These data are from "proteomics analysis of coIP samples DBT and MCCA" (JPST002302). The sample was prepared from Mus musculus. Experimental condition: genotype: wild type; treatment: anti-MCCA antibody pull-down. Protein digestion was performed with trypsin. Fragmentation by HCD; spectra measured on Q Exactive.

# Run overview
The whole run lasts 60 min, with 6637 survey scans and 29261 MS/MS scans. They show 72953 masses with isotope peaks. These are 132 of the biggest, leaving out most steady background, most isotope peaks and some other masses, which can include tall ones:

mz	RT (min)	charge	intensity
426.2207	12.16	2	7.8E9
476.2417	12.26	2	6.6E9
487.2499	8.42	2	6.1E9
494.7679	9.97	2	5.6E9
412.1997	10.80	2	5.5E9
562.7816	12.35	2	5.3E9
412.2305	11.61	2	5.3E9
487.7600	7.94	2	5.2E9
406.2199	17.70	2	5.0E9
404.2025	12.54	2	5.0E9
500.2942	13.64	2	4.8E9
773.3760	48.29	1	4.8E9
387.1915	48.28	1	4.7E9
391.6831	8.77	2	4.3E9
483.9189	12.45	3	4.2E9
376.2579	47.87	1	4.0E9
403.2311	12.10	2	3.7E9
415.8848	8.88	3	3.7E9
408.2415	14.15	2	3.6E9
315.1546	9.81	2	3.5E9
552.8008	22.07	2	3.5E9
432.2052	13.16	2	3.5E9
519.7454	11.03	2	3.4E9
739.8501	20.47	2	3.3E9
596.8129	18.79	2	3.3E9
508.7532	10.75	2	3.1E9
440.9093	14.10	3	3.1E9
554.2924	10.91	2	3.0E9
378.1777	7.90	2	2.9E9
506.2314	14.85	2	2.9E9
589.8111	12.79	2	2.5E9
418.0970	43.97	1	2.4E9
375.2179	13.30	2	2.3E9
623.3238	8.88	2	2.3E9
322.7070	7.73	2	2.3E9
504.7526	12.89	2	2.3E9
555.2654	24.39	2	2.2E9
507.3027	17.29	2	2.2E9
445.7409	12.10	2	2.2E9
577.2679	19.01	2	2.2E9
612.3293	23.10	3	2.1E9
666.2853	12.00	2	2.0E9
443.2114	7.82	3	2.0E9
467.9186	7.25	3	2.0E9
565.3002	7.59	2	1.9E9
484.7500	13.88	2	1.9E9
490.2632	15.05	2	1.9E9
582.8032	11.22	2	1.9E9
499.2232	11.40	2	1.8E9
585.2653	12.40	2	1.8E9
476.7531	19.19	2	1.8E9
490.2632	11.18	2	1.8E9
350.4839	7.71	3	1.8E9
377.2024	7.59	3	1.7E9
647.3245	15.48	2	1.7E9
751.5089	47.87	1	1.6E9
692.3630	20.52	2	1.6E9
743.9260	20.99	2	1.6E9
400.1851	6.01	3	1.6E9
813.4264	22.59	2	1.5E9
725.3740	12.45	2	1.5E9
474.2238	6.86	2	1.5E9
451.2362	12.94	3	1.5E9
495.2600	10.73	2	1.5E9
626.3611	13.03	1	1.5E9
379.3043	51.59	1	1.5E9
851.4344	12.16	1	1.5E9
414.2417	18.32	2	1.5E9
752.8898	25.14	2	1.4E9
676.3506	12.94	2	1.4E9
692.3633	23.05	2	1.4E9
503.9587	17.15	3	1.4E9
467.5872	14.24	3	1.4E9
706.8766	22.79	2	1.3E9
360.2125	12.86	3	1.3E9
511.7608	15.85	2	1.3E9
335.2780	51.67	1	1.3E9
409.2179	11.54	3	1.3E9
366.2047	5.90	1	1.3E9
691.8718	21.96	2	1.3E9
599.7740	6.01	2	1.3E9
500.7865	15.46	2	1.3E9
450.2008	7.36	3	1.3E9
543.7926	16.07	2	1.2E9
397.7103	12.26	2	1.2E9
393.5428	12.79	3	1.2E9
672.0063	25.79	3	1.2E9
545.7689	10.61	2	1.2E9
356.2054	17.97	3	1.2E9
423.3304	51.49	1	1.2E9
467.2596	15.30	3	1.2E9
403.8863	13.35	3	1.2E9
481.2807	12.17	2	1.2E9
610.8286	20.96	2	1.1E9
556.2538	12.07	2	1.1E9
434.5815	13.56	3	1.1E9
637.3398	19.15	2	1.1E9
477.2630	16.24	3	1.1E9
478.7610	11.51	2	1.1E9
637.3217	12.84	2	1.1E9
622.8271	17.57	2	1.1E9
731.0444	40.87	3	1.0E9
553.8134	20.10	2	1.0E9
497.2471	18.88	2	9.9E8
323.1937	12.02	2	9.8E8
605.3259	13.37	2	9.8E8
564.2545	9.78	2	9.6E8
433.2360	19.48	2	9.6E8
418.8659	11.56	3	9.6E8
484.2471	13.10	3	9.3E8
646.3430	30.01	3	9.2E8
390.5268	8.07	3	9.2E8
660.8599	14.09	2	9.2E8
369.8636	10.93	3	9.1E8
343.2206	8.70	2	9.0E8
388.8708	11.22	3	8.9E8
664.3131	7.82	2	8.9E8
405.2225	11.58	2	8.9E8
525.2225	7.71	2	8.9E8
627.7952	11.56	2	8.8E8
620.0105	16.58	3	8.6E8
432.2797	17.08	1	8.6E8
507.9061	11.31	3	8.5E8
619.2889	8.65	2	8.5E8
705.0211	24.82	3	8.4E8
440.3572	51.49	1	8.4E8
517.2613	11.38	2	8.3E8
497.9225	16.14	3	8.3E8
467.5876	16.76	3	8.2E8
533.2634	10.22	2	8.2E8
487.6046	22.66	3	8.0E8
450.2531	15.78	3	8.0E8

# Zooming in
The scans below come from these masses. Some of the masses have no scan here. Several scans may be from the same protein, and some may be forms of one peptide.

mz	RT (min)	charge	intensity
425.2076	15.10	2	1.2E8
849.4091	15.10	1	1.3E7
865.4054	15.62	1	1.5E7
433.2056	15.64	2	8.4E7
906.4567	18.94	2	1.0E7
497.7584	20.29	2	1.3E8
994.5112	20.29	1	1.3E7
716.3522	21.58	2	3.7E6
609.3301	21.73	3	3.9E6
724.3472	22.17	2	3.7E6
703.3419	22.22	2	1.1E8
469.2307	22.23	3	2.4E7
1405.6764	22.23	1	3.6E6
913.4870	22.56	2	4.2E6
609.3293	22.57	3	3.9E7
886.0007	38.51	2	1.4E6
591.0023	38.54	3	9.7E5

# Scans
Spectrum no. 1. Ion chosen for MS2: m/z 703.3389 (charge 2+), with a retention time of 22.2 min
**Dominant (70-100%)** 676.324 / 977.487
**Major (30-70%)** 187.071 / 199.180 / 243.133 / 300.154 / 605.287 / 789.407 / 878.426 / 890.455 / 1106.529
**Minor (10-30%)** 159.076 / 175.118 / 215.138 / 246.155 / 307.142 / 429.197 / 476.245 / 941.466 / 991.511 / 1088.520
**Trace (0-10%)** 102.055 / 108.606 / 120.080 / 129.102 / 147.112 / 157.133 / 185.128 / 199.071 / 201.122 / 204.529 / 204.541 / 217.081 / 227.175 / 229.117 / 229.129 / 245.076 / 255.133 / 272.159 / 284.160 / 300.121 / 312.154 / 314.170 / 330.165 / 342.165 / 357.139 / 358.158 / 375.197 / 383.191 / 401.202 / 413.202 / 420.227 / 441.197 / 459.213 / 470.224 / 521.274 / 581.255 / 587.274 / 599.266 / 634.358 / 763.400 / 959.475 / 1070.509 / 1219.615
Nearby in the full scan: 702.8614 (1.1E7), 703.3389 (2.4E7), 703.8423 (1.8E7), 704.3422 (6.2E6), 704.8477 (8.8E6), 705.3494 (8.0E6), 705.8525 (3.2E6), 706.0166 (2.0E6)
Peak labels: 175.12 y1, 246.16 y2, 375.20 y3, 476.25 y4, 605.29 y5, 676.32 y6, 789.41 y7, 890.46 y8, 977.49 y9, 1106.53 y10, 1219.62 y11, 187.07 b2, 300.15 b3, 429.20 b4, 229.13 y2-NH3, 587.27 y5-H2O, 959.48 y9-H2O, 1088.52 y10-H2O, 599.27 b6-H2O, 159.08 a2, 272.16 a3, 401.20 a4, 157.13 int. AL-CO, 185.13 int. AL, 199.07 int. ES-H2O, 215.14 int. TL, 217.08 int. ES, 243.13 int. LE, 312.15 int. LES-H2O, 314.17 int. ALE, 330.17 int. LES, 102.06 imm. E
Plausible peptides:
- DALESTLAETEAR (confidence 90%)

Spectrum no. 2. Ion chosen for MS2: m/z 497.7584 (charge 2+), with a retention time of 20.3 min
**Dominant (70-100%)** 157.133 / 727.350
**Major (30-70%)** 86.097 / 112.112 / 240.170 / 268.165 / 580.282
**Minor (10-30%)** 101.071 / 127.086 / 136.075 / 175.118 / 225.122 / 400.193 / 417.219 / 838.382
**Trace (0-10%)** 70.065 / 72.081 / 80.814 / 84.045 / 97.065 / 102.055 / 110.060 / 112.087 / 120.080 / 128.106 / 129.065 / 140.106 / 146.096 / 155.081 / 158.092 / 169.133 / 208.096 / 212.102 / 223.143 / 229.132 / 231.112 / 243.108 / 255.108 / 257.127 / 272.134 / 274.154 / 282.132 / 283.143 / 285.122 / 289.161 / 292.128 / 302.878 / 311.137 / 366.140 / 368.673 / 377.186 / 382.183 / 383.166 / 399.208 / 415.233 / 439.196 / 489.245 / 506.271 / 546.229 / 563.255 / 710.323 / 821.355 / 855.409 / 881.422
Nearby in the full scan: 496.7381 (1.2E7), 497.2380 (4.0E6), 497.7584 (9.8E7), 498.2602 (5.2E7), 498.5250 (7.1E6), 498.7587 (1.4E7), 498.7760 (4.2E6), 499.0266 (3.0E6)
Peak labels: 175.12 y1, 289.16 y2, 417.22 y3, 580.28 y4, 727.35 y5, 855.41 y6, 140.11 b1, 268.17 b2, 415.23 b3, 158.09 y1-NH3, 272.13 y2-NH3, 399.21 y3-H2O, 400.19 y3-NH3, 563.26 y4-NH3, 282.13 y4-NH3 2+, 710.32 y5-NH3, 838.38 y6-NH3, 112.11 a1, 240.17 a2, 489.25 precursor-NH3 2+, 243.11 int. QN, 283.14 int. FY-CO, 292.13 int. YQ, 311.14 int. FY, 439.20 int. QFY, 84.05 imm. Q-NH3, 86.10 imm. L/I, 101.07 imm. Q, 112.09 imm. R-NH3, 120.08 imm. F, 136.08 imm. Y
Plausible peptides:
- [+26.0157]-LQFYQNR (confidence 90%)

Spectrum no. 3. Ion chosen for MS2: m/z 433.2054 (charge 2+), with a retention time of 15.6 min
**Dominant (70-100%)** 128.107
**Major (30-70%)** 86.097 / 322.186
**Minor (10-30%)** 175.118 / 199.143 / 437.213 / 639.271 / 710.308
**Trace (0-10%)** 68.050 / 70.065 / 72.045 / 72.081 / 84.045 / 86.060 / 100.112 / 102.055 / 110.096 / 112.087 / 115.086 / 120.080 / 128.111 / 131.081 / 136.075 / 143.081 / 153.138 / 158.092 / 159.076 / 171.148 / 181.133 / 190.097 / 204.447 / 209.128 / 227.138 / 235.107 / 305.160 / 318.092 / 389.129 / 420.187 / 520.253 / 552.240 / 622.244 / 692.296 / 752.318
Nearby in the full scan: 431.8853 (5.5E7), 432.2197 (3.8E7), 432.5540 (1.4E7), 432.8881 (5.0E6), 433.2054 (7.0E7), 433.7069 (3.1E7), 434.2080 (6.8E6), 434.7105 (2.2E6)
Peak labels: 175.12 y1, 322.19 y2, 437.21 y3, 552.24 y4, 639.27 y5, 710.31 y6, 227.14 b2, 158.09 y1-NH3, 305.16 y2-NH3, 420.19 y3-NH3, 622.24 y5-NH3, 692.30 y6-H2O, 209.13 b2-H2O, 128.11 a1, 199.14 a2, 131.08 int. AS-CO, 159.08 int. AS, 318.09 int. SDD, 389.13 int. ASDD, 86.10 imm. L/I, 112.09 imm. R-NH3, 120.08 imm. F
Plausible peptides:
- [+42.0106]-LASDDFR (confidence 90%)

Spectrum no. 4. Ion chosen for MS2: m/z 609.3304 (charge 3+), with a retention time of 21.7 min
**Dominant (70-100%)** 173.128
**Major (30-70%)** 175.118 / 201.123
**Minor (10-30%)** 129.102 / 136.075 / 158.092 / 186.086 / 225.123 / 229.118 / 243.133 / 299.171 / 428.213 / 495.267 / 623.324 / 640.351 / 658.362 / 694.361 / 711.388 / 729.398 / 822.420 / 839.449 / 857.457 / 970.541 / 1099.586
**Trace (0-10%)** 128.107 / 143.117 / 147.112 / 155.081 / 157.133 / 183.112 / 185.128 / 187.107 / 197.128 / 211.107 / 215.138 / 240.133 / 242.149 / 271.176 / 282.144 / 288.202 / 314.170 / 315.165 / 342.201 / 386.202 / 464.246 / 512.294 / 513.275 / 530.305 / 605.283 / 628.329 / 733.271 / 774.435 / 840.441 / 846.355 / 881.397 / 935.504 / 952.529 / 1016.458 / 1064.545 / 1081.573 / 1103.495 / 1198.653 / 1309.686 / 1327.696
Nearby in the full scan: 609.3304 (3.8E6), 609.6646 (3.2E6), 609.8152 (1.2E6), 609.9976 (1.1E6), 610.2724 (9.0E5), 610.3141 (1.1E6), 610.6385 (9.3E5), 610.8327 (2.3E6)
Peak labels: 175.12 y1, 288.20 y2, 530.31 y4, 658.36 y5, 729.40 y6, 857.46 y7, 970.54 y8, 1099.59 y9, 1198.65 y10, 1327.70 y11, 201.12 b2, 315.17 b3, 386.20 b4, 628.33 b6, 158.09 y1-NH3, 271.18 y2-NH3, 512.29 y4-H2O, 513.28 y4-NH3, 1081.57 y9-H2O, 1309.69 y11-H2O, 183.11 b2-H2O, 173.13 a2, 157.13 int. AL-CO, 185.13 int. AL, 186.09 int. NA, 211.11 int. EV-H2O, 215.14 int. LE-CO, 225.12 int. LE-H2O, 229.12 int. EV, 242.15 int. LQ, 243.13 int. LE, 299.17 int. NAL, 314.17 int. ALE, 342.20 int. LEV, 428.21 int. NALE
Plausible peptides:
- TVNALEVELQAQQNLR (confidence 75%)

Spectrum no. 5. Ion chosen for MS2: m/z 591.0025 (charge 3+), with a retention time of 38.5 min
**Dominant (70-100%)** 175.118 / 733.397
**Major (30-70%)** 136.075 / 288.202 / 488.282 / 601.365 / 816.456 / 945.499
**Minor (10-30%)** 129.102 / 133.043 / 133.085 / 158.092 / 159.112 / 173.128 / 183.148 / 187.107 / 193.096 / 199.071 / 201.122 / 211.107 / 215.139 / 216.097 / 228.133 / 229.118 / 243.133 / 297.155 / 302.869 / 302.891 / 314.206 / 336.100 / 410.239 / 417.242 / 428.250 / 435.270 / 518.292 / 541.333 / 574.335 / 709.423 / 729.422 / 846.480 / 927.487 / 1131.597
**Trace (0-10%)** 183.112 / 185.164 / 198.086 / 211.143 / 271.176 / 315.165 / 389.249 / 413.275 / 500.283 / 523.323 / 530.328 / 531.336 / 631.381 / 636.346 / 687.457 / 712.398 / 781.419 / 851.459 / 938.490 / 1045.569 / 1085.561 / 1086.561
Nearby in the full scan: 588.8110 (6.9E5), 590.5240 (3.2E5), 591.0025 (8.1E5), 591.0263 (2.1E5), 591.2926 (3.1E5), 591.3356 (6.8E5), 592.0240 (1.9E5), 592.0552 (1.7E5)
Peak labels: 175.12 y1, 288.20 y2, 417.24 y3, 488.28 y4, 601.37 y5, 729.42 y6, 816.46 y7, 945.50 y8, 1131.60 y10, 228.13 b2, 315.17 b3, 428.25 b4, 541.33 b5, 158.09 y1-NH3, 271.18 y2-NH3, 712.40 y6-NH3, 927.49 y8-H2O, 211.11 b2-NH3, 297.16 b3-H2O, 410.24 b4-H2O, 523.32 b5-H2O, 709.42 b7-H2O, 159.11 int. VS-CO, 173.13 int. SL-CO, 183.11 int. SL-H2O, 187.11 int. VS, 198.09 int. QS-H2O, 201.12 int. SL, 215.14 int. EI-CO, 216.10 int. QS, 229.12 int. VE, 243.13 int. EI, 314.21 int. SLI, 413.28 int. SLIV
Plausible peptides:
- VQSLIVSVESQLAEIR (confidence 99%)

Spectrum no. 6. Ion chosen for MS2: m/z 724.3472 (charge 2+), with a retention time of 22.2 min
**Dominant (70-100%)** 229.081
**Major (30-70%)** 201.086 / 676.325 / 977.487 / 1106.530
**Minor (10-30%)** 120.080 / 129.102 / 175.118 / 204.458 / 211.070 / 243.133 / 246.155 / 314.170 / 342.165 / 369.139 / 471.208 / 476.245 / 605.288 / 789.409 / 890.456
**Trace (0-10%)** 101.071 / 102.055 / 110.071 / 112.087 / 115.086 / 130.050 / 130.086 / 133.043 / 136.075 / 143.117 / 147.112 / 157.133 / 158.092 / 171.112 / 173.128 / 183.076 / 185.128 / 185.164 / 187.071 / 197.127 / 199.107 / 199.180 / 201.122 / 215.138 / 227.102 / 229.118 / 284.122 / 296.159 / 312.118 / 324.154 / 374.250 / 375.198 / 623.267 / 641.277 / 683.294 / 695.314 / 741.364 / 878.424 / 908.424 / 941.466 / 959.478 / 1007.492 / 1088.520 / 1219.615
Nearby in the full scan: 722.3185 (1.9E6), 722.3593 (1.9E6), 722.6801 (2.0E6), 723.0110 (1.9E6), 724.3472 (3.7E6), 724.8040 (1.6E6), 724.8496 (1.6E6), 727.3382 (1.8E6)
Relative to scan 1, this peptide measures about 42.02 Da heavier. Shared peaks include scan 1's y4, y5, y6, y7, y8, y9, y10 and y11. Shifted by that mass: that scan's b2 to 229.08, b3 to 342.17, b4 to 471.21.
Peak labels: 175.12 y1, 246.16 y2, 375.20 y3, 476.25 y4, 605.29 y5, 676.33 y6, 789.41 y7, 890.46 y8, 977.49 y9, 1106.53 y10, 1219.62 y11, 229.08 b2, 342.17 b3, 471.21 b4, 158.09 y1-NH3, 959.48 y9-H2O, 1088.52 y10-H2O, 211.07 b2-H2O, 324.15 b3-H2O, 641.28 b6-H2O, 130.05 a1, 201.09 a2, 314.17 a3, 157.13 int. AL-CO, 185.13 int. AL, 197.13 int. TL-H2O, 215.14 int. TL, 243.13 int. LE, 102.06 imm. E, 112.09 imm. R-NH3
Plausible peptides:
- [+42.0106]-DALESTLAETEAR (confidence 70%)

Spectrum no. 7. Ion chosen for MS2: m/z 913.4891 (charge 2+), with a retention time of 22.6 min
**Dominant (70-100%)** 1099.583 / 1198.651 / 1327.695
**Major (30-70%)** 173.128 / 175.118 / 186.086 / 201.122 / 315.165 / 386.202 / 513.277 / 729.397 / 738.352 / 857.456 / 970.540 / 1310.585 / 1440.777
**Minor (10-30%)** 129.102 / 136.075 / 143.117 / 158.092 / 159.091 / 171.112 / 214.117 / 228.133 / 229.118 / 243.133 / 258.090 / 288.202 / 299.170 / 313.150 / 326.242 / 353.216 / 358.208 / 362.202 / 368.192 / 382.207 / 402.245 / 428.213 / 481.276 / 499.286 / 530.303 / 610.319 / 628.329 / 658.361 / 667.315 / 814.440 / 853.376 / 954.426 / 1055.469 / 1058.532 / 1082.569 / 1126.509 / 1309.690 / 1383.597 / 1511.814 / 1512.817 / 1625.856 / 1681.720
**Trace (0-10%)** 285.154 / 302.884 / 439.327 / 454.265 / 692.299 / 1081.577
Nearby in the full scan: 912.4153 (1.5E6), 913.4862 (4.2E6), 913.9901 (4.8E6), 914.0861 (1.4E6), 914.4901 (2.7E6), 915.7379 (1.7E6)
Peak labels: 175.12 y1, 288.20 y2, 402.25 y3, 530.30 y4, 658.36 y5, 729.40 y6, 857.46 y7, 970.54 y8, 1099.58 y9, 1198.65 y10, 1327.70 y11, 1440.78 y12, 1511.81 y13, 1625.86 y14, 201.12 b2, 315.17 b3, 386.20 b4, 499.29 b5, 628.33 b6, 158.09 y1-NH3, 513.28 y4-NH3, 1081.58 y9-H2O, 1309.69 y11-H2O, 368.19 b4-H2O, 481.28 b5-H2O, 610.32 b6-H2O, 173.13 a2, 358.21 a4, 186.09 int. NA, 214.12 int. VN, 228.13 int. NL, 229.12 int. EV, 243.13 int. LE, 285.15 int. VNA, 299.17 int. NAL, 428.21 int. NALE, 1512.82 y13 isotope
Plausible peptides:
- TVNALEVELQAQQNLR (confidence 75%)

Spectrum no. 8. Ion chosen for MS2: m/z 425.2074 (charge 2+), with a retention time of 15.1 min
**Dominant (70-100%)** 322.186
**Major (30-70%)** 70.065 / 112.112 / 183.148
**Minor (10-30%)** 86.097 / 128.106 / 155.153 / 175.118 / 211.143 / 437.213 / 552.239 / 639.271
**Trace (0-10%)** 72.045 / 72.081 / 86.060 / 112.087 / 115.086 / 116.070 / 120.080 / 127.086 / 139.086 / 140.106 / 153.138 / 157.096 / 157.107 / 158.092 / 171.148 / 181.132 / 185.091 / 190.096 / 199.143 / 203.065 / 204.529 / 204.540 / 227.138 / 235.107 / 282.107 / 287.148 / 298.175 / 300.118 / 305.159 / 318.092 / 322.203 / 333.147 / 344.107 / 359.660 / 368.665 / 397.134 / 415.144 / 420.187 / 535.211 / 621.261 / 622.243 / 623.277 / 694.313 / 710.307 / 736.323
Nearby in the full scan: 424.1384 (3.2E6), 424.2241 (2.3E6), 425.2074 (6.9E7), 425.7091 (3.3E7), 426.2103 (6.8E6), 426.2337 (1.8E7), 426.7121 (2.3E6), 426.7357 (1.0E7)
Relative to scan 3, the neutral mass is about 16.00 Da lighter. The peaks in common include scan 3's y1, y2, y3, y4, y5 and y6. Moved by the same mass: that scan's b2 to 211.14.
Peak labels: 175.12 y1, 322.19 y2, 437.21 y3, 552.24 y4, 639.27 y5, 710.31 y6, 140.11 b1, 211.14 b2, 298.18 b3, 157.11 y1-H2O, 158.09 y1-NH3, 305.16 y2-NH3, 420.19 y3-NH3, 535.21 y4-NH3, 621.26 y5-H2O, 622.24 y5-NH3, 112.11 a1, 183.15 a2, 203.07 int. SD, 318.09 int. SDD, 86.10 imm. L/I, 112.09 imm. R-NH3, 120.08 imm. F
Plausible peptides:
- [+26.0157]-LASDDFR (confidence 85%)

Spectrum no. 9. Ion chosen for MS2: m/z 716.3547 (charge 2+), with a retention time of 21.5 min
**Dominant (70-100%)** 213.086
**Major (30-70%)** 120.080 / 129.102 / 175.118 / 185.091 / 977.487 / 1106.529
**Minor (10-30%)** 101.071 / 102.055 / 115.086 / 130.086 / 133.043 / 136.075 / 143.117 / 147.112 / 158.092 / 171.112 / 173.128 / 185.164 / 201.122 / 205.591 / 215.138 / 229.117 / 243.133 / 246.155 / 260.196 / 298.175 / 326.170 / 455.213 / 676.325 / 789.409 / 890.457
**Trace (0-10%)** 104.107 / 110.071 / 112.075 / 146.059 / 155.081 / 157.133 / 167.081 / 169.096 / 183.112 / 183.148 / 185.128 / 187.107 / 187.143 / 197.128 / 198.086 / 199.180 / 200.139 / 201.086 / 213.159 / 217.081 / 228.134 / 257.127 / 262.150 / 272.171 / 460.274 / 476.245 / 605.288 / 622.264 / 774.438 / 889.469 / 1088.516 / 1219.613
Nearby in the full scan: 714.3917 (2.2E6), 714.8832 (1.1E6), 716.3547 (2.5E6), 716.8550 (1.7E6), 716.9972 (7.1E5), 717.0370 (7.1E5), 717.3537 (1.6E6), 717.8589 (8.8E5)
Against scan 1, the neutral mass is about 26.03 Da heavier. Shared peaks include that scan's y4, y5, y6, y7, y8, y9, y10 and y11.
Peak labels: 175.12 y1, 246.16 y2, 476.25 y4, 605.29 y5, 676.33 y6, 789.41 y7, 890.46 y8, 977.49 y9, 1106.53 y10, 1219.61 y11, 213.09 b2, 326.17 b3, 455.21 b4, 158.09 y1-NH3, 1088.52 y10-H2O, 185.09 a2, 298.18 a3, 157.13 int. AL-CO, 185.13 int. AL, 187.14 int. TL-CO, 197.13 int. TL-H2O, 201.09 int. AE, 215.14 int. TL, 217.08 int. ES, 243.13 int. LE, 102.06 imm. E
Plausible peptides:
- [+26.0157]-DALESTLAETEAR (confidence 85%)

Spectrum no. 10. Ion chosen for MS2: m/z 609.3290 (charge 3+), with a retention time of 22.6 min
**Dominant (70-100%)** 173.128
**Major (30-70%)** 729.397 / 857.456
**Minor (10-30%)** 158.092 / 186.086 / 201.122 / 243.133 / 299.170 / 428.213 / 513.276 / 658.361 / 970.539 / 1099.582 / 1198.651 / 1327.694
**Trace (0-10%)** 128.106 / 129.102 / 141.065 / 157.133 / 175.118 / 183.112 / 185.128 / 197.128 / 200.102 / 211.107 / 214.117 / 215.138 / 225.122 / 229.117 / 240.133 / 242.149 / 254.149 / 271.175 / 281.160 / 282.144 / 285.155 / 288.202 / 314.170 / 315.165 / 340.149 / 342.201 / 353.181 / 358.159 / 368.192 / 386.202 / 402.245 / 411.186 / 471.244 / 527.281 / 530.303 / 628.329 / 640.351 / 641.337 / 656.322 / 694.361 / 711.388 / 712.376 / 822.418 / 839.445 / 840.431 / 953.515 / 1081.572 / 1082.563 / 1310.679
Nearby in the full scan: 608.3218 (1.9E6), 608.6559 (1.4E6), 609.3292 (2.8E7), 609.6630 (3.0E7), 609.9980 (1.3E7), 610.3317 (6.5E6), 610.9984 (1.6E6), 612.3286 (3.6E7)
Peak labels: 175.12 y1, 288.20 y2, 402.25 y3, 530.30 y4, 658.36 y5, 729.40 y6, 857.46 y7, 970.54 y8, 1099.58 y9, 1198.65 y10, 1327.69 y11, 201.12 b2, 315.17 b3, 386.20 b4, 628.33 b6, 158.09 y1-NH3, 271.18 y2-NH3, 513.28 y4-NH3, 641.34 y5-NH3, 712.38 y6-NH3, 840.43 y7-NH3, 953.52 y8-NH3, 1081.57 y9-H2O, 1082.56 y9-NH3, 183.11 b2-H2O, 368.19 b4-H2O, 173.13 a2, 157.13 int. AL-CO, 185.13 int. AL, 186.09 int. NA, 200.10 int. QA, 211.11 int. EV-H2O, 214.12 int. VN, 215.14 int. LE-CO, 225.12 int. LE-H2O, 229.12 int. EV, 242.15 int. LQ, 243.13 int. LE, 285.16 int. VNA, 299.17 int. NAL, 314.17 int. ALE, 340.15 int. EVE-H2O, 342.20 int. LEV, 358.16 int. EVE, 428.21 int. NALE, 471.24 int. LEVE
Plausible peptides:
- TVNALEVELQAQQNLR (confidence 75%)

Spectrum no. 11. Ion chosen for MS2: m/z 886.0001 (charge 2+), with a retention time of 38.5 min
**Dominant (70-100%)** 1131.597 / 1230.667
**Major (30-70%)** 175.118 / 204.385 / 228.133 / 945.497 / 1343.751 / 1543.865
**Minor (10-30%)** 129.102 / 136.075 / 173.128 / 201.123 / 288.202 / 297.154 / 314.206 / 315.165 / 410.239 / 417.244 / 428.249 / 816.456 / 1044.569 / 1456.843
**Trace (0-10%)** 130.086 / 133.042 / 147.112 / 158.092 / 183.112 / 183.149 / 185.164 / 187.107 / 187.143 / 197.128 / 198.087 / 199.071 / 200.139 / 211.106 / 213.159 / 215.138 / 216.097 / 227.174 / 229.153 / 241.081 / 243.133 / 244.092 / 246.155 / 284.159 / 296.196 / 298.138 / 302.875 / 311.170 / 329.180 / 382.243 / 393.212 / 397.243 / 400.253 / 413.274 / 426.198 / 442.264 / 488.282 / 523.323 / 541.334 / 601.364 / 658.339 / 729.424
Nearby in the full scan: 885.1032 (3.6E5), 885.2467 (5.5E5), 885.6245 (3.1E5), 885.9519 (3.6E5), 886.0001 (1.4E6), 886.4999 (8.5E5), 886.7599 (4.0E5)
The same neutral mass as scan 5, at another charge and at about the same time. Shared peaks include scan 5's y2, y3, y4, y5, y6, y7, y8 and y10.
Peak labels: 175.12 y1, 288.20 y2, 417.24 y3, 488.28 y4, 601.36 y5, 729.42 y6, 816.46 y7, 945.50 y8, 1044.57 y9, 1131.60 y10, 1230.67 y11, 1343.75 y12, 1456.84 y13, 1543.87 y14, 228.13 b2, 315.17 b3, 428.25 b4, 541.33 b5, 158.09 y1-NH3, 211.11 b2-NH3, 297.15 b3-H2O, 298.14 b3-NH3, 410.24 b4-H2O, 523.32 b5-H2O, 200.14 a2, 400.25 a4, 173.13 int. SL-CO, 183.11 int. SL-H2O, 185.16 int. IV-CO, 187.11 int. VS, 198.09 int. QS-H2O, 201.12 int. SL, 213.16 int. IV, 215.14 int. EI-CO, 216.10 int. QS, 227.17 int. LI, 243.13 int. EI, 296.20 int. SLI-H2O, 311.17 int. QSL-H2O, 314.21 int. SLI, 329.18 int. QSL, 413.27 int. SLIV, 442.26 int. QSLI
Plausible peptides:
- VQSLIVSVESQLAEIR (confidence 99%)

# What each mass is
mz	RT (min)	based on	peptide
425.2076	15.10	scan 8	[+26.0157]-LASDDFR
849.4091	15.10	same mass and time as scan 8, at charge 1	[+26.0157]-LASDDFR
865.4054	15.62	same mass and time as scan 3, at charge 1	[+42.0106]-LASDDFR
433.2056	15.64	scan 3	[+42.0106]-LASDDFR
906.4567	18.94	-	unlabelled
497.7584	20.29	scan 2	[+26.0157]-LQFYQNR
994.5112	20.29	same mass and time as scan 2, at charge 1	[+26.0157]-LQFYQNR
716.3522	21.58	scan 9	[+26.0157]-DALESTLAETEAR
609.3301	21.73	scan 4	TVNALEVELQAQQNLR (uncertain)
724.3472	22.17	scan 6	[+42.0106]-DALESTLAETEAR (uncertain)
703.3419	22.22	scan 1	DALESTLAETEAR
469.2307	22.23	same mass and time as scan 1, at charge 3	DALESTLAETEAR
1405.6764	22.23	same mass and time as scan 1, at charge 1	DALESTLAETEAR
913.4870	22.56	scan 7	TVNALEVELQAQQNLR (uncertain)
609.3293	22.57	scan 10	TVNALEVELQAQQNLR (uncertain)
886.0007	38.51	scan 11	VQSLIVSVESQLAEIR
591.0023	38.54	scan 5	VQSLIVSVESQLAEIR